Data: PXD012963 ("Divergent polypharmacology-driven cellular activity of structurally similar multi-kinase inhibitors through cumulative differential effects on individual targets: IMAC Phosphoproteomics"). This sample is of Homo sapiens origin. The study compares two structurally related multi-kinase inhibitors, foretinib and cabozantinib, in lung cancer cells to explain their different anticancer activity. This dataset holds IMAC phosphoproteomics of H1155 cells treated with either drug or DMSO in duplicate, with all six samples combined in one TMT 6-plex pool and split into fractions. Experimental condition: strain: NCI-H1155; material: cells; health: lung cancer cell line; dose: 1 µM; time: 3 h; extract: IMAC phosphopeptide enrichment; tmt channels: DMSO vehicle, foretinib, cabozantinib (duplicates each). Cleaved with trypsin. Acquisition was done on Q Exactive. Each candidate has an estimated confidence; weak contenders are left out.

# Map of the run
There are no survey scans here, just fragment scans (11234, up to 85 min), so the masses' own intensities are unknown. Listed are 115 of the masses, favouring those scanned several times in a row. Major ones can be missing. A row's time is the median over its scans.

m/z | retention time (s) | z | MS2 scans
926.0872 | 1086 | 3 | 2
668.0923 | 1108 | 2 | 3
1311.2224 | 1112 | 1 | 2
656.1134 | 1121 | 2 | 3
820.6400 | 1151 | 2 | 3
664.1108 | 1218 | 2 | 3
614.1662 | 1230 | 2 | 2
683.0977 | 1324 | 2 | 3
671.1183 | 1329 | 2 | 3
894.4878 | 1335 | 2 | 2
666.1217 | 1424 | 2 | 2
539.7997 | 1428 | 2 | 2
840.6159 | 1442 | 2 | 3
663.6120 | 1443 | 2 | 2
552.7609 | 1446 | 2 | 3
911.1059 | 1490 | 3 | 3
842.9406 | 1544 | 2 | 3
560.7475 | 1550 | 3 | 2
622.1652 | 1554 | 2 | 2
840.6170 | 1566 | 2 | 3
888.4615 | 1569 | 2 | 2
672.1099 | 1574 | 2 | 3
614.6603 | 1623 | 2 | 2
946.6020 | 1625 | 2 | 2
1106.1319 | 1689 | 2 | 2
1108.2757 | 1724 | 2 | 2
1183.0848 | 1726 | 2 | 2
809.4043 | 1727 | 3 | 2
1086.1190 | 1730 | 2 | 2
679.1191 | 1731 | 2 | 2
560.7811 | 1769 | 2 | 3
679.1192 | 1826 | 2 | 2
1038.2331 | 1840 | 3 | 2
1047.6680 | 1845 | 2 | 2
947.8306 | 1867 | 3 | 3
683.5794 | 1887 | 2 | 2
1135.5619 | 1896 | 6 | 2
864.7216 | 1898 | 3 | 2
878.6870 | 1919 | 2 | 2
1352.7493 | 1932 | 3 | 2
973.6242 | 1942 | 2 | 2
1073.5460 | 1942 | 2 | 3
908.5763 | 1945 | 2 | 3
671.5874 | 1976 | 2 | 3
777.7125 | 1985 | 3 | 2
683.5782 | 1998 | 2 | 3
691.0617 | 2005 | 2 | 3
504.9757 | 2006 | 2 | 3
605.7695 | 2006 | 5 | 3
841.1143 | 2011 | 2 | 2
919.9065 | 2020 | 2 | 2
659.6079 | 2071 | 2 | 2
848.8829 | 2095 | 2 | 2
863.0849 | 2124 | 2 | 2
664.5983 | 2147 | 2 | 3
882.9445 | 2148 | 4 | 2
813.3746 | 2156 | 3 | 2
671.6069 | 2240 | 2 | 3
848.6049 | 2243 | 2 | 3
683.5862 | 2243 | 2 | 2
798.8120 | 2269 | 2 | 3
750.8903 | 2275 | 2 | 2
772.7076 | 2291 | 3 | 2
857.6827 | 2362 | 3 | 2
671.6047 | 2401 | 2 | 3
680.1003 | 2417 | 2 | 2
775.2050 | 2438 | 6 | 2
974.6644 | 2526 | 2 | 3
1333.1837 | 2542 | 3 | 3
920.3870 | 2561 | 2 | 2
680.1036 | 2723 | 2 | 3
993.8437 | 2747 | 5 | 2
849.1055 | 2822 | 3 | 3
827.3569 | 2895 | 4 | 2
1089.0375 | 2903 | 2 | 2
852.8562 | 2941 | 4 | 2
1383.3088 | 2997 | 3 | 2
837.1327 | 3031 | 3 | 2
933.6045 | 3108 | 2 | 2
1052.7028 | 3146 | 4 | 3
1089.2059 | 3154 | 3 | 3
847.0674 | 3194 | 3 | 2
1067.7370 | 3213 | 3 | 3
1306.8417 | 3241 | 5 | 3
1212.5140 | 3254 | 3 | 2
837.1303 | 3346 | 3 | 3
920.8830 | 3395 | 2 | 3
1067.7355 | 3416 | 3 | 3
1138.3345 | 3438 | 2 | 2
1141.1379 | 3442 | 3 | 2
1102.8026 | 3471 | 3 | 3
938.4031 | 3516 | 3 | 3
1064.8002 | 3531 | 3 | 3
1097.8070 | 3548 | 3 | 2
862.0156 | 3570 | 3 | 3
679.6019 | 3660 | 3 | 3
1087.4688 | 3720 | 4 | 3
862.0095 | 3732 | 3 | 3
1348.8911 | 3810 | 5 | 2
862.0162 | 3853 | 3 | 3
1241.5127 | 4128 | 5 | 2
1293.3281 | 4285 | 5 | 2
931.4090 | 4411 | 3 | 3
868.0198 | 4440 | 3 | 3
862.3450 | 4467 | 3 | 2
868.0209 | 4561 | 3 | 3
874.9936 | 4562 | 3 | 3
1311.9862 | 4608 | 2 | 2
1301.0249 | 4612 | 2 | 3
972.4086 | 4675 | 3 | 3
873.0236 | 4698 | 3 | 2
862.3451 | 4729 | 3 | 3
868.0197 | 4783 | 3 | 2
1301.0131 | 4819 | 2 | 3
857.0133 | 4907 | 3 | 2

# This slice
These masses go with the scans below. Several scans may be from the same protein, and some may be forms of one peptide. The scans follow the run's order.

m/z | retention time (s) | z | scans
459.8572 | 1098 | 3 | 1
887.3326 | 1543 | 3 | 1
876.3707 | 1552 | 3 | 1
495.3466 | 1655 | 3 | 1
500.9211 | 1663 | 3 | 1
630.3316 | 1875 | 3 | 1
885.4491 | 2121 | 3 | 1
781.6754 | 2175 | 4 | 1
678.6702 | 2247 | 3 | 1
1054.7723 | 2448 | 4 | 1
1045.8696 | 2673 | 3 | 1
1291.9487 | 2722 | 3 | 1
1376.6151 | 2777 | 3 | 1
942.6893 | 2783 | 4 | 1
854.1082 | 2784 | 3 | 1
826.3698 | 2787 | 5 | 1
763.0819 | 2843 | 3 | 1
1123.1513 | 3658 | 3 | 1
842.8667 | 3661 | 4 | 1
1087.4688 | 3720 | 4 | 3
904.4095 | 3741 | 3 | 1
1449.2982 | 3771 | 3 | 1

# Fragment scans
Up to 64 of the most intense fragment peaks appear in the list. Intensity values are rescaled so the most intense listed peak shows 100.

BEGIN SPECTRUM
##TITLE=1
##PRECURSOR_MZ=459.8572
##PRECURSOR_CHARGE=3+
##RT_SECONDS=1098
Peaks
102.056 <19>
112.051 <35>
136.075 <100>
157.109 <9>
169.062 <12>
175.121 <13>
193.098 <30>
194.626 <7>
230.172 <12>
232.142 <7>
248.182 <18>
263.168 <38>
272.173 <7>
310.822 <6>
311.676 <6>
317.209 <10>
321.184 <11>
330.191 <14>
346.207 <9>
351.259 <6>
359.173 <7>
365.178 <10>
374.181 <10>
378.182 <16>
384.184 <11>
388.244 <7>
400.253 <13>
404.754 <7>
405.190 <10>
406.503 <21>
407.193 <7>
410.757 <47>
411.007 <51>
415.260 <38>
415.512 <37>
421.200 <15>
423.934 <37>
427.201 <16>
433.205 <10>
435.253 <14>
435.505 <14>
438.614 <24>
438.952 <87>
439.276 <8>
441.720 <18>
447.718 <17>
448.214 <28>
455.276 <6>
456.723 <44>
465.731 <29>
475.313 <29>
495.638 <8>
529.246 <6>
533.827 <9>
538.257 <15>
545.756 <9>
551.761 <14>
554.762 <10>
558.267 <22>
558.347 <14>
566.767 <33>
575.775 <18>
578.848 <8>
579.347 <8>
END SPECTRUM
Best hit: (ac)-SGYS(ph)SDRDRGR
Confidence: weak
Competing matches: (ac)-SGYSS(ph)DRDRGR (very weak)
Fragments explained for the first candidate: 102.056 [a1], 136.075 [Y immonium], 157.109 [y1-H2O], 169.062 [b2-H2O], 175.121 [y1], 194.626 [y3(2+)], 232.142 [y2], 321.184 [y5-H2O(2+)], 330.191 [y5(2+)], 388.244 [y3], 427.201 [prec-H3PO4(3+)], 465.731 [y8-H3PO4(2+)], 575.775 [y10-H3PO4(2+)]

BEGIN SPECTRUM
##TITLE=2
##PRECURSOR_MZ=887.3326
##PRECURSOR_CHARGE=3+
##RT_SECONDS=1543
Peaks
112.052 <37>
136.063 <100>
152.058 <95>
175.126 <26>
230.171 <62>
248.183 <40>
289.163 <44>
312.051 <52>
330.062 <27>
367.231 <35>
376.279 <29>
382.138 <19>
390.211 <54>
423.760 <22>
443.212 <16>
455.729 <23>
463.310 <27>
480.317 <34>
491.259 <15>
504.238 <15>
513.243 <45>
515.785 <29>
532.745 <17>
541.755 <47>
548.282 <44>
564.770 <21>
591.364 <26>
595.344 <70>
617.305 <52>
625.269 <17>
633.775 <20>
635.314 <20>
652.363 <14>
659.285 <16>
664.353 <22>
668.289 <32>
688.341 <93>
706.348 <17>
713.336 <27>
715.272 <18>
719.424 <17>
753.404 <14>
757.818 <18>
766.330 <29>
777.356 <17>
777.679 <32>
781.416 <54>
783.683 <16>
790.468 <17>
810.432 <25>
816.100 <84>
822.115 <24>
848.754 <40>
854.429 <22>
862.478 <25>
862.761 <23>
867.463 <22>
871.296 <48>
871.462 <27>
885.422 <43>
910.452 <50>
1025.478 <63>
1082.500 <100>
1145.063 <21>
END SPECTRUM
Best hit: (tmt)-HLDGEEDGSS(ph)DQS(ph)QAS(ph)GTTGGR
Confidence: weak
Competing matches: (tmt)-HLDGEEDGS(ph)SDQS(ph)QAS(ph)GTTGGR (very weak); (tmt)-HLDGEEDGS(ph)S(ph)DQS(ph)QASGTTGGR (very weak); (tmt)-HLDGEEDGS(ph)S(ph)DQSQAS(ph)GTTGGR (very weak)
Fragments explained for the first candidate: 230.171 [whole tag], 289.163 [y3], 367.231 [b1], 390.211 [y4], 455.729 [b6(2+)], 480.317 [b2], 491.259 [y5], 504.238 [b7-H2O(2+)], 513.243 [b7(2+)], 532.745 [b8-H2O(2+)], 541.755 [b8(2+)], 548.282 [y6], 595.344 [b3], 617.305 [y7-H3PO4], 652.363 [b4], 688.341 [y8-H3PO4], 910.452 [b6], 1025.478 [b7], 1082.500 [b8]

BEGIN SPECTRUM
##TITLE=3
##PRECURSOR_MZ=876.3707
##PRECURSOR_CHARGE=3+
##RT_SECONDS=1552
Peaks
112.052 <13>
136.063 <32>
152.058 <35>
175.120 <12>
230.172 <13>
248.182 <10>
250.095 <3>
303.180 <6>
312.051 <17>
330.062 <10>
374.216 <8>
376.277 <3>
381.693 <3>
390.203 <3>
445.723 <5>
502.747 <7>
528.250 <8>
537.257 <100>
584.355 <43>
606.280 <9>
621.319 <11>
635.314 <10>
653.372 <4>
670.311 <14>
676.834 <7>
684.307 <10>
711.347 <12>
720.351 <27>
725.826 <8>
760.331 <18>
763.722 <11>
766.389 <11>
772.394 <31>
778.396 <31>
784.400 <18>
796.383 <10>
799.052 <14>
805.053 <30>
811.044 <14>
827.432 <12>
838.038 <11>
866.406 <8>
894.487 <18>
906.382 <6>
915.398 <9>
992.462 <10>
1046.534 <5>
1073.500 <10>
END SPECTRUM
Best hit: (tmt)-C(cam)TDRQNS(ph)PVTS(ph)PGSS(ph)PLAQR
Confidence: weak
Competing matches: (tmt)-C(cam)TDRQNS(ph)PVT(ph)SPGSS(ph)PLAQR (weak)
Fragments explained for the first candidate: 175.120 [y1], 230.172 [whole tag], 303.180 [y2], 374.216 [y3], 381.693 [b4(2+)], 390.203 [b1], 445.723 [b5(2+)], 502.747 [b6(2+)], 537.257 [b7-H3PO4(2+)], 584.355 [y5], 606.280 [b3], 635.314 [b9-H3PO4(2+)], 653.372 [y6-H3PO4], 684.307 [b9(2+)], 725.826 [b10-H2O(2+)], 894.487 [y9-H3PO4], 992.462 [y9], 1073.500 [b7-H3PO4]

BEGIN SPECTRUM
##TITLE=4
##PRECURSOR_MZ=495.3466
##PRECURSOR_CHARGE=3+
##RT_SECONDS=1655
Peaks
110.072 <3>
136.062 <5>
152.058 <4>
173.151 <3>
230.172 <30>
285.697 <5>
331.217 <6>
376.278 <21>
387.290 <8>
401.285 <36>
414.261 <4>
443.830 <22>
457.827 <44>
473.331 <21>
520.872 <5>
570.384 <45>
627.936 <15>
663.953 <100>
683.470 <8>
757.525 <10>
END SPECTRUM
Best hit: (tmt)-TLK(tmt)LPPK(tmt)
Confidence: very strong
Peaks accounted for: 230.172 [whole tag], 285.697 [y3(2+)], 331.217 [b1], 376.278 [y1], 401.285 [b3(2+)], 457.827 [b4(2+)], 473.331 [y2], 520.872 [y5(2+)], 570.384 [y3], 683.470 [y4]

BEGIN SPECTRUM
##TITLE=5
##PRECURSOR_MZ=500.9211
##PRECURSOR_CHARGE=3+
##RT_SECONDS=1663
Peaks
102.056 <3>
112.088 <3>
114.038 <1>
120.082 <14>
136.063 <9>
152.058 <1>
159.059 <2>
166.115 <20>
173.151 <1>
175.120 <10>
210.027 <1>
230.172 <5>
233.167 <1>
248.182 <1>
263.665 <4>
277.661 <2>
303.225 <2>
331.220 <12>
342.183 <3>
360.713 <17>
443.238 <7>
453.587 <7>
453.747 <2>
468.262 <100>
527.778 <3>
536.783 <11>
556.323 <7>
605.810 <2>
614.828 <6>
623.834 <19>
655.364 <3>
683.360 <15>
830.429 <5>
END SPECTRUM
Best hit: (tmt)-TPS(ph)GEFLERR
Confidence: weak
Competing matches: (tmt)-T(ph)PSGEFLERR (weak)
Fragments explained for the first candidate: 102.056 [E immonium], 112.088 [R-NH3 immonium], 120.082 [F immonium], 166.115 [y2(2+)], 175.120 [y1], 230.172 [whole tag], 303.225 [a1], 331.220 [b1], 360.713 [y5(2+)], 443.238 [y3-NH3], 453.747 [y7(2+)], 468.262 [prec-H3PO4(3+)], 536.783 [y9-H3PO4(2+)], 556.323 [y4-NH3], 614.828 [b9-H3PO4(2+)], 683.360 [b5-H3PO4], 830.429 [b6-H3PO4]

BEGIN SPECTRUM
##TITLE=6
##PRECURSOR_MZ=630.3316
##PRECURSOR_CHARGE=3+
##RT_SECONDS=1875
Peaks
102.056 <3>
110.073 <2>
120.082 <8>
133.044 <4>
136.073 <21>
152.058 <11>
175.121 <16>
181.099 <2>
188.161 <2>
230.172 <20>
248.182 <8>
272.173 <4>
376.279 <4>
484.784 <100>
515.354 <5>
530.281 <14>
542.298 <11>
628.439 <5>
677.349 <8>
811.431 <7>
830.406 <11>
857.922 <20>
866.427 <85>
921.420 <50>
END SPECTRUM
Best hit: (tmt)-GNEFEDYC(cam)LK(tmt)R
Confidence: very strong
Peaks accounted for: 102.056 [E immonium], 120.082 [F immonium], 133.044 [C(cam) immonium], 175.121 [y1], 230.172 [whole tag], 484.784 [y5(2+)], 515.354 [y2-NH3], 530.281 [b3], 542.298 [y6(2+)], 628.439 [y3-NH3], 677.349 [b4], 921.420 [b6]

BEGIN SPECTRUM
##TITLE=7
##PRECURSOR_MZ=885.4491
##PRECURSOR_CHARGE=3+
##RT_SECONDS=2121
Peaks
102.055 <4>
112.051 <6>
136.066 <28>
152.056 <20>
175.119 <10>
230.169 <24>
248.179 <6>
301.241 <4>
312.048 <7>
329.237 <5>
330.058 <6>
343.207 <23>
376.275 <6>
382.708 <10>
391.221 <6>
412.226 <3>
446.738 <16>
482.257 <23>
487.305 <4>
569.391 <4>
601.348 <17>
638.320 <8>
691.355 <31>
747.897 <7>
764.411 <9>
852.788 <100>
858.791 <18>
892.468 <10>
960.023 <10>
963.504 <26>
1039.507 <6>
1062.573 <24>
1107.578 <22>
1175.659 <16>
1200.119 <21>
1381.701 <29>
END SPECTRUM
Best hit: (tmt)-VGTNYQAVIPEC(cam)K(tmt)PES(ph)PAR
Confidence: very strong
Peaks accounted for: 102.055 [E immonium], 175.119 [y1], 230.169 [whole tag], 301.241 [a1], 329.237 [b1], 343.207 [y3], 412.226 [y4-H3PO4], 487.305 [b3], 601.348 [b4], 638.320 [y6-H3PO4], 691.355 [y10-H3PO4(2+)], 747.897 [y11-H3PO4(2+)], 764.411 [b5], 852.788 [prec-H3PO4(3+)], 892.468 [b6], 960.023 [b13(2+)], 963.504 [b7], 1062.573 [b8], 1107.578 [b16-H3PO4(2+)], 1175.659 [b9], 1381.701 [y10-H3PO4]

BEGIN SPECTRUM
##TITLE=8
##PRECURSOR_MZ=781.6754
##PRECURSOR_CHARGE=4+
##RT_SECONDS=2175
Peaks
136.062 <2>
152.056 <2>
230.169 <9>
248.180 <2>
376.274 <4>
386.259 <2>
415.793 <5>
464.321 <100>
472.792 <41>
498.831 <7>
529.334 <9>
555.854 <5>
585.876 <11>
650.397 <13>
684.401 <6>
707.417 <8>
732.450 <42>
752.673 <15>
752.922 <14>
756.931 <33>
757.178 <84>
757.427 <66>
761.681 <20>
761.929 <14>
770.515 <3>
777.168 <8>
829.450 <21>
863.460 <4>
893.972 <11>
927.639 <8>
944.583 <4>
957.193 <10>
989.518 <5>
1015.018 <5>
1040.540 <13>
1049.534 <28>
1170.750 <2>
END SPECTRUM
Best hit: (tmt)-LK(tmt)EDILENEDEQNS(ph)PPK(tmt)K(tmt) at M+1
Confidence: very strong
Peaks accounted for: 230.169 [whole tag], 376.274 [y1], 415.793 [y3(2+)], 464.321 [y4(2+)], 472.792 [b4(2+)], 498.831 [y5-H3PO4(2+)], 529.334 [b5(2+)], 555.854 [y6-H3PO4(2+)], 585.876 [b6(2+)], 650.397 [b7(2+)], 684.401 [y8-H3PO4(2+)], 707.417 [b8(2+)], 756.931 [prec-H3PO4(4+)], 757.178 [prec-H3PO4(4+) isotope], 757.427 [prec-H3PO4(4+) 2nd isotope], 777.168 [prec-NH3(4+)], 829.450 [b10(2+)], 863.460 [y11-H3PO4(2+)], 893.972 [b11(2+)], 927.639 [y4], 944.583 [b4], 1015.018 [b13(2+)], 1049.534 [b14-H3PO4(2+)], 1170.750 [b6]

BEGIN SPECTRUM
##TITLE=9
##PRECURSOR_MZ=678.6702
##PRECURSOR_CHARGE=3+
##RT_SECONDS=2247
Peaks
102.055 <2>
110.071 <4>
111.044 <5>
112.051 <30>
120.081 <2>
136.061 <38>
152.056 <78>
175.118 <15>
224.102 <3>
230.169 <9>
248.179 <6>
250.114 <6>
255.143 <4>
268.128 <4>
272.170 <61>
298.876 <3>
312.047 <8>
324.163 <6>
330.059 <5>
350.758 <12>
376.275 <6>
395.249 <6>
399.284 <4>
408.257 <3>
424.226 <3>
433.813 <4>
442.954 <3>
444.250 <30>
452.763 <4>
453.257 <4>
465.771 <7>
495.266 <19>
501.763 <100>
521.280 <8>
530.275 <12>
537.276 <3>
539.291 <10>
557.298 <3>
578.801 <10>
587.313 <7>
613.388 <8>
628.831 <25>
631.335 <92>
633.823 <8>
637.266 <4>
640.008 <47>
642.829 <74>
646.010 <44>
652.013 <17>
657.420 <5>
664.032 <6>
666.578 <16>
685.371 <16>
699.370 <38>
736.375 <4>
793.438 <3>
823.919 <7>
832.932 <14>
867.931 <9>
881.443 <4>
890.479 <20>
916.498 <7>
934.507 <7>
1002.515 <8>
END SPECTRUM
Best hit: (tmt)-LRLC(cam)DDGPQLPTS(ph)PR
Confidence: very strong
Peaks accounted for: 175.118 [y1], 230.169 [whole tag], 255.143 [y2-NH3], 272.170 [y2], 444.250 [b5(2+)], 501.763 [b6(2+)], 530.275 [b7(2+)], 539.291 [y5-H3PO4], 578.801 [b8(2+)], 633.823 [b9-H2O(2+)], 637.266 [y5], 642.829 [b9(2+)], 646.010 [prec-H3PO4(3+)], 699.370 [b10(2+)], 832.932 [b13-H3PO4(2+)], 934.507 [y9-H3PO4], 1002.515 [b6]

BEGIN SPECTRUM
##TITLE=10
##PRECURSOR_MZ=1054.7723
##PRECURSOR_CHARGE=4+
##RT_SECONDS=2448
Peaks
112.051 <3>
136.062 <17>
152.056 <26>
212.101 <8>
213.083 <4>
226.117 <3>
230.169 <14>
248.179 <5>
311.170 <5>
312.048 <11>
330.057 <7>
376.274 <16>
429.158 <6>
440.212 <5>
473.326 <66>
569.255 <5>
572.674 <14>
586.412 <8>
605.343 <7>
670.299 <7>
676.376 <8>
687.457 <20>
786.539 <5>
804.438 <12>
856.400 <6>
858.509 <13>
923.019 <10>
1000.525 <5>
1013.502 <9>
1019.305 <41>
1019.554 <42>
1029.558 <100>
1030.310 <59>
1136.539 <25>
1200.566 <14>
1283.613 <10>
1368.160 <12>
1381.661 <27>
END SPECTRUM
Best hit: (tmt)-GHREEEQEDLTK(tmt)DMDEPS(ph)PVPNVEEVTLPK(tmt) at M+1
Confidence: weak
Competing matches: (tmt)-GHREEEQEDLTK(tmt)DMDEPS(ph)PVPN(deam)VEEVTLPK(tmt) (very weak)
Fragments explained for the first candidate: 230.169 [whole tag], 311.170 [int VPN], 376.274 [y1], 440.212 [int PNVE], 473.326 [y2], 569.255 [int PNVEE], 586.412 [y3], 670.299 [b9(2+)], 687.457 [y4], 786.539 [y5], 1013.502 [b13(2+)], 1136.539 [b15(2+)]

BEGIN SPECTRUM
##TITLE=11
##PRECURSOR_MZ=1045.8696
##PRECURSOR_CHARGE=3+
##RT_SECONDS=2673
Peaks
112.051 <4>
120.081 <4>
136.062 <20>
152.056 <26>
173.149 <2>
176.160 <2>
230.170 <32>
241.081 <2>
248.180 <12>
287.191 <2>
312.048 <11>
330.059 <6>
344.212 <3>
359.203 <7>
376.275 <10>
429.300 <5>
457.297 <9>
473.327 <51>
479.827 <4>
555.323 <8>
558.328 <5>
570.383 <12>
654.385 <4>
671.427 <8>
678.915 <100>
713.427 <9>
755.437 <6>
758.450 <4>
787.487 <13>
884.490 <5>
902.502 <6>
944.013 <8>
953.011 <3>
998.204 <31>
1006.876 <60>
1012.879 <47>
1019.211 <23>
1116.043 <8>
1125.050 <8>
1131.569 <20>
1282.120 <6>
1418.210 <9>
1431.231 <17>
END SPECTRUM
Best hit: (tmt)-GGLLTSEEDSGFSTS(ph)PK(tmt)DNSLPK(tmt) at M+2
Confidence: strong
Peaks accounted for: 120.081 [F immonium], 230.170 [whole tag], 287.191 [b1], 344.212 [b2], 376.275 [y1], 429.300 [a3], 457.297 [b3], 473.327 [y2], 570.383 [b4], 671.427 [b5], 678.915 [y8(2+)], 713.427 [y9-H3PO4(2+)], 787.487 [y5], 1131.569 [b9]

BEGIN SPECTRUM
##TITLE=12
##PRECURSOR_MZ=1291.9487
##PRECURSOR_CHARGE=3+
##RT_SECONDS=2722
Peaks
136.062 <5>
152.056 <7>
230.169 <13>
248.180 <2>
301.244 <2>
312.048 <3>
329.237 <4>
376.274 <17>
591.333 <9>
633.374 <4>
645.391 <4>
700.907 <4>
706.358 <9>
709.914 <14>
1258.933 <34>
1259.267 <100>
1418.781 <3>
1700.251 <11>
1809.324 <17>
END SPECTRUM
Best hit: (tmt)-VFDDES(ph)DEK(tmt)EDEEYADEK(tmt)GLEAADK(tmt) at M+1
Confidence: moderate
Competing matches: (tmt)-VFDDESDEK(tmt)EDEEY(ph)ADEK(tmt)GLEAADK(tmt) at M+1 (very weak)
Fragments explained for the first candidate: 230.169 [whole tag], 301.244 [a1], 329.237 [b1], 376.274 [y1], 591.333 [b3], 633.374 [y4], 645.391 [y8(2+)], 700.907 [y9-H2O(2+)], 706.358 [b4], 709.914 [y9(2+)]

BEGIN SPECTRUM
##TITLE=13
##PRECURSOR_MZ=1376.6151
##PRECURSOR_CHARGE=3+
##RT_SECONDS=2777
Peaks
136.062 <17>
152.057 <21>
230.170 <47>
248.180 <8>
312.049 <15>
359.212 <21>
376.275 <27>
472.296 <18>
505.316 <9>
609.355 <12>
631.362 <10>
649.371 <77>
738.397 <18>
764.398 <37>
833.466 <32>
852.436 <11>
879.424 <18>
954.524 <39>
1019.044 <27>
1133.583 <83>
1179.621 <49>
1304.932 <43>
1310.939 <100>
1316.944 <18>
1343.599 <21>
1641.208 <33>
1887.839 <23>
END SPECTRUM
Best hit: (tmt)-ELHENVLDK(tmt)ELEENDS(ph)ENS(ph)EFEDDGSEK(tmt) at M+1
Confidence: strong
Competing matches: (tmt)-ELHENVLDK(tmt)ELEENDS(ph)EN(deam)S(ph)EFEDDGSEK(tmt) (very weak)
Fragments explained for the first candidate: 230.170 [whole tag], 359.212 [b1], 376.275 [y1], 472.296 [b2], 505.316 [y2], 609.355 [b3], 631.362 [y4-H2O], 649.371 [y4], 738.397 [b4], 764.398 [y5], 833.466 [b10(2+)], 852.436 [b5], 879.424 [y6], 954.524 [b12(2+)], 1019.044 [b13(2+)], 1133.583 [b15(2+)], 1179.621 [b8]

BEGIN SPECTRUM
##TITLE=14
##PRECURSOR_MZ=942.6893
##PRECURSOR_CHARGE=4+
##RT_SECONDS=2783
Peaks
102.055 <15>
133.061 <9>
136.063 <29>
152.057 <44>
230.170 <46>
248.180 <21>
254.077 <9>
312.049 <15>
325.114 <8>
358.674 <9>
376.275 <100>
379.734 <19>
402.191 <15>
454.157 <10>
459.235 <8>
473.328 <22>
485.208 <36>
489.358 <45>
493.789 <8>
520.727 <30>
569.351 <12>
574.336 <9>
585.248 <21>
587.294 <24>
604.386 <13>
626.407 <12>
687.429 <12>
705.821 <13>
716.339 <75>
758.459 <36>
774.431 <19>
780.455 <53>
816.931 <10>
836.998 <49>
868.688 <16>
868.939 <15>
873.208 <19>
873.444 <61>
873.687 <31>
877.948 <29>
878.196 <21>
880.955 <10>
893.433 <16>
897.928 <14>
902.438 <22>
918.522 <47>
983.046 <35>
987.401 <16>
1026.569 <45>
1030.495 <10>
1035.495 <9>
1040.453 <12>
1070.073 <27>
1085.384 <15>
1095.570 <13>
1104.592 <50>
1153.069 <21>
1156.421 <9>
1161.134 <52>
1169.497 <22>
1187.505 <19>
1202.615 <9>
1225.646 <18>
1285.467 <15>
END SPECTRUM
Best hit: (tmt)-DNQESS(ph)DAELSS(ph)SEYIK(tmt)TDLDAM(ox)DIK(tmt)
Confidence: very weak
Competing matches: (tmt)-DNQESS(ph)DAELSSS(ph)EYIK(tmt)TDLDAM(ox)DIK(tmt) (very weak); (tmt)-DNQESS(ph)DAELS(ph)SSEYIK(tmt)TDLDAM(ox)DIK(tmt) (very weak); (tmt)-DNQESS(ph)DAELSSSEYIK(tmt)T(ph)DLDAM(ox)DIK(tmt) (very weak)
Fragments explained for the first candidate: 102.055 [E immonium], 230.170 [whole tag], 376.275 [y1], 459.235 [b2], 489.358 [y2], 574.336 [int K(tmt)TD], 587.294 [b3], 604.386 [y3], 716.339 [b4], 758.459 [y5-CH4SO], 987.401 [b7-H3PO4], 1085.384 [b7], 1156.421 [b8], 1187.505 [b9-H3PO4], 1285.467 [b9]

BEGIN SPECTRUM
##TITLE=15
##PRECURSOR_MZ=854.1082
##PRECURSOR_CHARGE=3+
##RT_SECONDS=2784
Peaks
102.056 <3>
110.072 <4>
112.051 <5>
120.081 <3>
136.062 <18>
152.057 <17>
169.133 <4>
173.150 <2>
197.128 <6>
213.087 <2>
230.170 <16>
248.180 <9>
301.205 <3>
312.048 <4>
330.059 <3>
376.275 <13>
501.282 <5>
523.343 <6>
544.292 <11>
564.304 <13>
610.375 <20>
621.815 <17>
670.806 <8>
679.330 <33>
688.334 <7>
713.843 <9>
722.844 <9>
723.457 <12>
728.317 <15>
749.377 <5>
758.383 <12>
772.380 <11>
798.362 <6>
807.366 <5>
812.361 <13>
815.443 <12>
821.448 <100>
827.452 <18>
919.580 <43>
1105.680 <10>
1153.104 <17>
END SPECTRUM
Best hit: (tmt)-AQDTISRGS(ph)DDSVPVISFK(tmt)
Confidence: strong
Competing matches: (tmt)-AQDTIS(ph)RGSDDSVPVISFK(tmt) (very weak)
Fragments explained for the first candidate: 120.081 [F immonium], 169.133 [int VP-CO], 197.128 [int VP], 230.170 [whole tag], 301.205 [b1], 376.275 [y1], 501.282 [b7(2+)], 523.343 [y2], 544.292 [b3], 564.304 [b9-H3PO4(2+)], 610.375 [y3], 621.815 [b10-H3PO4(2+)], 670.806 [b10(2+)], 679.330 [b11-H3PO4(2+)], 722.844 [b12-H3PO4(2+)], 723.457 [y4], 728.317 [b11(2+)], 772.380 [b13-H3PO4(2+)], 812.361 [b13-H2O(2+)], 821.448 [prec-H3PO4(3+)], 827.452 [b6-H2O], 919.580 [y6], 1105.680 [y8]

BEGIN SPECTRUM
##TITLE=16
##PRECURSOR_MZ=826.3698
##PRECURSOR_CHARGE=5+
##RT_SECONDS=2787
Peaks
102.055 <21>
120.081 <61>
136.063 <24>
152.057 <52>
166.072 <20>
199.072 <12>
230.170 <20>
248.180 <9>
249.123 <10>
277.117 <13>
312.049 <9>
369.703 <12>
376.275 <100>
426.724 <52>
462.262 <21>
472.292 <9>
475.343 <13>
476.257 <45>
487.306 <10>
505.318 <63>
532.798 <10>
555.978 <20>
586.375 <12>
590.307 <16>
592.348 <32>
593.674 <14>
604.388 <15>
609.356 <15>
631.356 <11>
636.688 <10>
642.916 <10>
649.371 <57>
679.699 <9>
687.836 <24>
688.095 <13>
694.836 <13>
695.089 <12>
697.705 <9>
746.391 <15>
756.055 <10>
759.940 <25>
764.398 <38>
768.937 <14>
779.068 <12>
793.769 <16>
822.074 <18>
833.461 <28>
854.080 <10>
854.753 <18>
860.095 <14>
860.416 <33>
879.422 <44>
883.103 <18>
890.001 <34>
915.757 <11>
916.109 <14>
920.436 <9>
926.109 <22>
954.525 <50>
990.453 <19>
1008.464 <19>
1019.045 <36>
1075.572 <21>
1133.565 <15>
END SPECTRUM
Best hit: (tmt)-ELHENVLDK(tmt)ELEENDS(ph)ENS(ph)EFEDDGSEK(tmt) at M+1
Confidence: moderate
Competing matches: (tmt)-ELHENVLDK(tmt)ELEENDS(ph)EN(deam)S(ph)EFEDDGSEK(tmt) (very weak); (tmt)-ELHENVLDK(tmt)ELEEN(deam)DS(ph)ENS(ph)EFEDDGSEK(tmt) (very weak)
Fragments explained for the first candidate: 102.055 [E immonium], 120.081 [F immonium], 230.170 [whole tag], 249.123 [int EF-CO], 277.117 [int EF], 369.703 [b4(2+)], 376.275 [y1], 426.724 [b5(2+)], 472.292 [b2], 476.257 [b6(2+)], 487.306 [y2-H2O], 505.318 [y2], 532.798 [b7(2+)], 555.978 [b10(3+)], 586.375 [int LDK(tmt)], 590.307 [b8(2+)], 592.348 [y3], 593.674 [b11(3+)], 609.356 [b3], 631.356 [y4-H2O], 636.688 [b12(3+)], 649.371 [y4], 679.699 [b13(3+)], 746.391 [y5-H2O], 756.055 [b15(3+)], 759.940 [b9-H2O(2+)], 764.398 [y5], 768.937 [b9(2+)], 833.461 [b10(2+)], 879.422 [y6], 890.001 [b11(2+)], 954.525 [b12(2+)], 990.453 [y7-H2O], 1008.464 [y7], 1019.045 [b13(2+)]

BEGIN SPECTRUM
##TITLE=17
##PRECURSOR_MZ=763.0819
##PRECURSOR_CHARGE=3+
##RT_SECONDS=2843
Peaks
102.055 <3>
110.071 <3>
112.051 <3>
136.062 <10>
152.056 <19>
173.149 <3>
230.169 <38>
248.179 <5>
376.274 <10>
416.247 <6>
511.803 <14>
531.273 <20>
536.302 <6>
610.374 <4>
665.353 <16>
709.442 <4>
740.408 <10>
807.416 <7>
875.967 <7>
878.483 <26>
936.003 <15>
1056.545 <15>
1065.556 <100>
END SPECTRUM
Best hit: (tmt)-WDYLTQVEK(tmt)EC(cam)K(tmt) at M+1
Confidence: very strong
Peaks accounted for: 102.055 [E immonium], 230.169 [whole tag], 376.274 [y1], 416.247 [b1], 511.803 [y4(2+)], 531.273 [b2], 536.302 [y2], 740.408 [y8(2+)], 807.416 [b4], 875.967 [b10(2+)], 878.483 [y10(2+)], 936.003 [y11(2+)]

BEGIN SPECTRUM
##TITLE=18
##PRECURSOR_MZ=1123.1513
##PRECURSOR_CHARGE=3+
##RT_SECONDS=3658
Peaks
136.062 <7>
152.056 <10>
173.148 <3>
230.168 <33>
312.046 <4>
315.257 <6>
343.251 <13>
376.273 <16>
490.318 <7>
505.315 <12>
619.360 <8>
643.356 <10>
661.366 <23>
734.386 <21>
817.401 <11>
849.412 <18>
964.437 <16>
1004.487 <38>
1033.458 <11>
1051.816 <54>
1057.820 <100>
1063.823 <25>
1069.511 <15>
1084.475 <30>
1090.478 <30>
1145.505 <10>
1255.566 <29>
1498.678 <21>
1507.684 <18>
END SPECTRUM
Best hit: (tmt)-LFEDDDS(ph)NEK(tmt)LFDEEEDSS(ph)EK(tmt)
Confidence: weak
Competing matches: (tmt)-LFEDDDS(ph)NEK(tmt)LFDEEEDS(ph)SEK(tmt) (very weak)
Fragments explained for the first candidate: 230.168 [whole tag], 315.257 [a1], 343.251 [b1], 376.273 [y1], 490.318 [b2], 505.315 [y2], 619.360 [b3], 661.366 [y4-H3PO4], 734.386 [b4], 817.401 [b10-H3PO4(2+)], 849.412 [b5], 964.437 [b6], 1033.458 [b7-H3PO4], 1069.511 [b14-H3PO4(2+)]

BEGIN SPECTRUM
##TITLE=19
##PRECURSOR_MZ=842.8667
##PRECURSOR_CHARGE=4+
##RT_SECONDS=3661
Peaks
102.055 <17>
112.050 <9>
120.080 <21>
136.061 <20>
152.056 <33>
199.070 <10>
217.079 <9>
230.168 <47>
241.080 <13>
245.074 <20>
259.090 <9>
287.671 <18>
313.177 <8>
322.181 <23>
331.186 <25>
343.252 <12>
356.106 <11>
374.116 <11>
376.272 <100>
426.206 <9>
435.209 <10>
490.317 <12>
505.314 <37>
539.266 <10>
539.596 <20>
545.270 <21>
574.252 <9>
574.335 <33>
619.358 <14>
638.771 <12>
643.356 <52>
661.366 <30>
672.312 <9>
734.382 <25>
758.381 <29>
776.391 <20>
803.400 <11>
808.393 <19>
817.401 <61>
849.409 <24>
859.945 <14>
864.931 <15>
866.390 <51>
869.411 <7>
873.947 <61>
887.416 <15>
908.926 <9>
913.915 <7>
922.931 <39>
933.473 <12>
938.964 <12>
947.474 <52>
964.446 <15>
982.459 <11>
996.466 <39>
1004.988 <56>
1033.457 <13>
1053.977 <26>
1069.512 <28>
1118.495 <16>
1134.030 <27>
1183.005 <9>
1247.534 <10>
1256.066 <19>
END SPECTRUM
Best hit: (tmt)-LFEDDDS(ph)NEK(tmt)LFDEEEDSS(ph)EK(tmt) at M+1
Confidence: very strong
Peaks accounted for: 102.055 [E immonium], 120.080 [F immonium], 217.079 [int ED-CO], 230.168 [whole tag], 241.080 [int EE-H2O], 245.074 [int ED], 259.090 [int EE], 287.671 [y3-H3PO4(2+)], 331.186 [y4-H3PO4(2+)], 343.252 [b1], 356.106 [int DEE-H2O], 374.116 [int DEE], 376.272 [y1], 490.317 [b2], 505.314 [y2], 574.335 [y3-H3PO4], 619.358 [b3], 661.366 [y4-H3PO4], 672.312 [y3], 734.382 [b4], 776.391 [y5-H3PO4], 817.401 [b10-H3PO4(2+)], 849.409 [b5], 866.390 [b10(2+)], 873.947 [b11-H3PO4(2+)], 913.915 [b11-H2O(2+)], 922.931 [b11(2+)], 947.474 [b12-H3PO4(2+)], 964.446 [b6], 996.466 [b12(2+)], 1004.988 [b13-H3PO4(2+)], 1033.457 [b7-H3PO4], 1053.977 [b13(2+)], 1069.512 [b14-H3PO4(2+)], 1118.495 [b14(2+)], 1134.030 [b15-H3PO4(2+)], 1183.005 [b15(2+)], 1247.534 [b16(2+)], 1256.066 [b17-H3PO4(2+)]

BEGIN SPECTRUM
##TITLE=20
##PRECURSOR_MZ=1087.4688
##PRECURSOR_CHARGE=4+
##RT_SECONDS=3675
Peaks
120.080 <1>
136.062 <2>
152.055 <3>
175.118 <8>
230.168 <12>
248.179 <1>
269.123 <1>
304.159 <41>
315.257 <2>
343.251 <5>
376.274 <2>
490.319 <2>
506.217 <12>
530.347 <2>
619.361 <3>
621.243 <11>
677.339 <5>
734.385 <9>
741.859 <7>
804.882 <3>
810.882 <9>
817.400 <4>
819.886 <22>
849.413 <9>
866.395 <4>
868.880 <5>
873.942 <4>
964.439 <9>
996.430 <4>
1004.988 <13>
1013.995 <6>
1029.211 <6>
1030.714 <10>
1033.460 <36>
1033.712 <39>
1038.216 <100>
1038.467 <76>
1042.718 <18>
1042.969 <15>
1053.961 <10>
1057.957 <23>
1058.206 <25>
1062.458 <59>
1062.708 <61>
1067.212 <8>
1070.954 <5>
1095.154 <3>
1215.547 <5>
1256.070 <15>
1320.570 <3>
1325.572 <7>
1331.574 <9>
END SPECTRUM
Best hit: (tmt)-LFEDDDS(ph)NEK(tmt)LFDEEEDSS(ph)EK(tmt)LFDDSDER at M+2
Confidence: weak
Competing matches: (tmt)-LFEDDDS(ph)NEK(tmt)LFDEEEDS(ph)SEK(tmt)LFDDSDER at M+2 (weak)
Fragments explained for the first candidate: 120.080 [F immonium], 175.118 [y1], 230.168 [whole tag], 304.159 [y2], 315.257 [a1], 343.251 [b1], 490.319 [b2], 506.217 [y4], 619.361 [b3], 621.243 [y5], 677.339 [y9(2+)], 734.385 [b4], 741.859 [y10(2+)], 817.400 [b10-H3PO4(2+)], 819.886 [y12-H3PO4(2+)], 849.413 [b5], 866.395 [b10(2+)], 868.880 [y12(2+)], 873.942 [b11-H3PO4(2+)], 964.439 [b6], 1004.988 [b13-H3PO4(2+)], 1033.460 [b7-H3PO4], 1070.954 [y16-H3PO4(2+)], 1256.070 [b17-H3PO4(2+)]

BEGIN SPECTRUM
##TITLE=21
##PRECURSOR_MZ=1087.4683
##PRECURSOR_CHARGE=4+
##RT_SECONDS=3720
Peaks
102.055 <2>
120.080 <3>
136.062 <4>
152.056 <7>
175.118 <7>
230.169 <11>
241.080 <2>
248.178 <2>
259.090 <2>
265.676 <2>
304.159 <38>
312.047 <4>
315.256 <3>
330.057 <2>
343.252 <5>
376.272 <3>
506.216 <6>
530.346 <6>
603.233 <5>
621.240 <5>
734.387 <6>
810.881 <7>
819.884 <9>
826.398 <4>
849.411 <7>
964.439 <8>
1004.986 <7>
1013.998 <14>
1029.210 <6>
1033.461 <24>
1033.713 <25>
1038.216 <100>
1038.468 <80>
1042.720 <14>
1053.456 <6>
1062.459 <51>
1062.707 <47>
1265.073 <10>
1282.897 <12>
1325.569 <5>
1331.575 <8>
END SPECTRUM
Best hit: (tmt)-LFEDDDS(ph)NEK(tmt)LFDEEEDSS(ph)EK(tmt)LFDDSDER at M+2
Confidence: very weak
Competing matches: (tmt)-LFEDDDS(ph)NEK(tmt)LFDEEEDS(ph)SEK(tmt)LFDDSDER at M+2 (very weak); (tmt)-LFEDDDSNEK(tmt)LFDEEEDS(ph)S(ph)EK(tmt)LFDDSDER at M+2 (very weak)
Fragments explained for the first candidate: 102.055 [E immonium], 120.080 [F immonium], 175.118 [y1], 230.169 [whole tag], 304.159 [y2], 315.256 [a1], 343.252 [b1], 506.216 [y4], 603.233 [y5-H2O], 621.240 [y5], 734.387 [b4], 819.884 [y12-H3PO4(2+)], 849.411 [b5], 964.439 [b6], 1004.986 [b13-H3PO4(2+)], 1033.461 [b7-H3PO4]

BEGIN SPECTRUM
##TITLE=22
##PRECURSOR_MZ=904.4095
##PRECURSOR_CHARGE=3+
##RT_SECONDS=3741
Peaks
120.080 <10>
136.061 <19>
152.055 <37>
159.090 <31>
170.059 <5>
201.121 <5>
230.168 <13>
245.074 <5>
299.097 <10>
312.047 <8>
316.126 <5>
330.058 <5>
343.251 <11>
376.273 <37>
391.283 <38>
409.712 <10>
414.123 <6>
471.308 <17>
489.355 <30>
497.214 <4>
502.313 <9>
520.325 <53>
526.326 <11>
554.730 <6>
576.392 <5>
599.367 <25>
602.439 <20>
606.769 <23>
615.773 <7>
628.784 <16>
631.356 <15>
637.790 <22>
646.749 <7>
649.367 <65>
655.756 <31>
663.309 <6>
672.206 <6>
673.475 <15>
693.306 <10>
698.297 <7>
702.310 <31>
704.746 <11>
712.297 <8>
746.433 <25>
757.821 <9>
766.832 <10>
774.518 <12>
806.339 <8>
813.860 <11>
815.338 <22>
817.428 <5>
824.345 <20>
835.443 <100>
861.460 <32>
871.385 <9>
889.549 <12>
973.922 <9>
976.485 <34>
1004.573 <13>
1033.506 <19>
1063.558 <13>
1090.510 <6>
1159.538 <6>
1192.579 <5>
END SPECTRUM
Best hit: (tmt)-RGT(ph)GQS(ph)DDSDIWDDTALIK(tmt)
Confidence: very strong
Peaks accounted for: 159.090 [W immonium], 230.168 [whole tag], 376.273 [y1], 489.355 [y2], 497.214 [b7-H3PO4(2+)], 526.326 [b3-H3PO4], 554.730 [b8-H3PO4(2+)], 602.439 [y3], 655.756 [b10-H3PO4(2+)], 663.309 [b4-H2O], 673.475 [y4], 704.746 [b10(2+)], 712.297 [b11-H3PO4(2+)], 774.518 [y5], 889.549 [y6], 1004.573 [y7]

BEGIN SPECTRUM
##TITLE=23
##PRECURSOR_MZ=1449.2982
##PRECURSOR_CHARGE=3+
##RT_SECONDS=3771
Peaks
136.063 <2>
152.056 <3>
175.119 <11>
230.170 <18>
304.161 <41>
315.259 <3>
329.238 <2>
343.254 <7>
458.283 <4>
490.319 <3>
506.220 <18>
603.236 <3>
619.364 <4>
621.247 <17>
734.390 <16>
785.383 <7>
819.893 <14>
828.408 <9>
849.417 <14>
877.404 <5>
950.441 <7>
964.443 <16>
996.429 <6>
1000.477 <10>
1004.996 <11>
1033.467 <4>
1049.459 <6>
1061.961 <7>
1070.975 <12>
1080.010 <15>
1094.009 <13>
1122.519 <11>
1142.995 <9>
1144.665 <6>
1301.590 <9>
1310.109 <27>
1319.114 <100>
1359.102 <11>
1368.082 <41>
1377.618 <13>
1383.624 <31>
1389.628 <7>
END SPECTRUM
Best hit: (tmt)-LFEDDDS(ph)NEK(tmt)LFDEEEDS(ph)SEK(tmt)LFDDSDER at M+1
Confidence: moderate
Competing matches: (tmt)-LFEDDDS(ph)NEK(tmt)LFDEEEDSS(ph)EK(tmt)LFDDSDER at M+1 (very weak)
Fragments explained for the first candidate: 175.119 [y1], 230.170 [whole tag], 304.161 [y2], 315.259 [a1], 343.254 [b1], 490.319 [b2], 506.220 [y4], 603.236 [y5-H2O], 619.364 [b3], 621.247 [y5], 734.390 [b4], 785.383 [y11(2+)], 819.893 [y12-H3PO4(2+)], 849.417 [b5], 877.404 [y13-H3PO4(2+)], 964.443 [b6], 996.429 [y8], 1004.996 [b13-H3PO4(2+)], 1033.467 [b7-H3PO4], 1070.975 [y16-H3PO4(2+)]

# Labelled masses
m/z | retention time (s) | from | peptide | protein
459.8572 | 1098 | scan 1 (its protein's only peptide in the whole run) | (ac)-SGYS(ph)SDRDRGR (site uncertain) | DDX5 (rests on one peptide)
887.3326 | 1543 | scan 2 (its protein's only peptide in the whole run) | (tmt)-HLDGEEDGSS(ph)DQS(ph)QAS(ph)GTTGGR (site uncertain) | MAGED2 (rests on one peptide)
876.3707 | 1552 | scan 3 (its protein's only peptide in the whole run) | (tmt)-C(cam)TDRQNS(ph)PVTS(ph)PGSS(ph)PLAQR (site uncertain) | CBLB (rests on one peptide)
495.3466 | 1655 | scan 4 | (tmt)-TLK(tmt)LPPK(tmt) | DDX6
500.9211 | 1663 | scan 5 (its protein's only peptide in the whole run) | (tmt)-TPS(ph)GEFLERR (site uncertain) | FAF1 (rests on one peptide)
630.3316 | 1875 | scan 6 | (tmt)-GNEFEDYC(cam)LK(tmt)R | DDX6
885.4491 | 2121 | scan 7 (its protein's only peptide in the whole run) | (tmt)-VGTNYQAVIPEC(cam)K(tmt)PES(ph)PAR | RCOR2 (rests on one peptide)
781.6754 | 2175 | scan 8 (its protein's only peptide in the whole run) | (tmt)-LK(tmt)EDILENEDEQNS(ph)PPK(tmt)K(tmt) at M+1 | PDS5B (rests on one peptide)
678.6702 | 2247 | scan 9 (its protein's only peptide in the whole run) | (tmt)-LRLC(cam)DDGPQLPTS(ph)PR | SORBS3 (rests on one peptide)
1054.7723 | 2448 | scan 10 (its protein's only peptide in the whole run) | (tmt)-GHREEEQEDLTK(tmt)DMDEPS(ph)PVPNVEEVTLPK(tmt) at M+1 (uncertain) | SMARCC2 (rests on one peptide)
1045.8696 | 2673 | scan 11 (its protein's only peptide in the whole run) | (tmt)-GGLLTSEEDSGFSTS(ph)PK(tmt)DNSLPK(tmt) at M+2 | ZNF148 (rests on one peptide)
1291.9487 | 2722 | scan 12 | (tmt)-VFDDES(ph)DEK(tmt)EDEEYADEK(tmt)GLEAADK(tmt) at M+1 (site uncertain) | HTATSF1
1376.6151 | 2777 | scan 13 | (tmt)-ELHENVLDK(tmt)ELEENDS(ph)ENS(ph)EFEDDGSEK(tmt) at M+1 | HTATSF1
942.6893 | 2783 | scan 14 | (tmt)-DNQESS(ph)DAELSS(ph)SEYIK(tmt)TDLDAM(ox)DIK(tmt) (only a guess) | CHAMP1, if the peptide is right
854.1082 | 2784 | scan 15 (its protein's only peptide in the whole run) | (tmt)-AQDTISRGS(ph)DDSVPVISFK(tmt) (site uncertain) | RPS6KC1 (rests on one peptide)
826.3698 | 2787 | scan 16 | (tmt)-ELHENVLDK(tmt)ELEENDS(ph)ENS(ph)EFEDDGSEK(tmt) at M+1 (uncertain) | HTATSF1
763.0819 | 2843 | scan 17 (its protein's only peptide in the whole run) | (tmt)-WDYLTQVEK(tmt)EC(cam)K(tmt) at M+1 | CACYBP (rests on one peptide)
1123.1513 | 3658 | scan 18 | (tmt)-LFEDDDS(ph)NEK(tmt)LFDEEEDSS(ph)EK(tmt) (site uncertain) | HTATSF1
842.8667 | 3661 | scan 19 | (tmt)-LFEDDDS(ph)NEK(tmt)LFDEEEDSS(ph)EK(tmt) at M+1 | HTATSF1
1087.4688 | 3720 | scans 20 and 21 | (tmt)-LFEDDDS(ph)NEK(tmt)LFDEEEDSS(ph)EK(tmt)LFDDSDER at M+2 (site uncertain) | HTATSF1
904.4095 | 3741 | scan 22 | (tmt)-RGT(ph)GQS(ph)DDSDIWDDTALIK(tmt) | SMN1
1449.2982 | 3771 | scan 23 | (tmt)-LFEDDDS(ph)NEK(tmt)LFDEEEDS(ph)SEK(tmt)LFDDSDER at M+1 (site uncertain) | HTATSF1

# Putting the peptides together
- Scans 4 and 6: 2 peptides of Probable ATP-dependent RNA helicase DDX6 (DDX6, P26196). These scans cover residues 75-81 and 95-105 of its 483 residues.
- Scans 12, 13, 16, 18, 19, 20, 21 and 23: 4 peptides of 17S U2 SnRNP complex component HTATSF1 (HTATSF1, O43719). These scans cover residues 582-609, 637-661 and 696-724 of its 755 residues.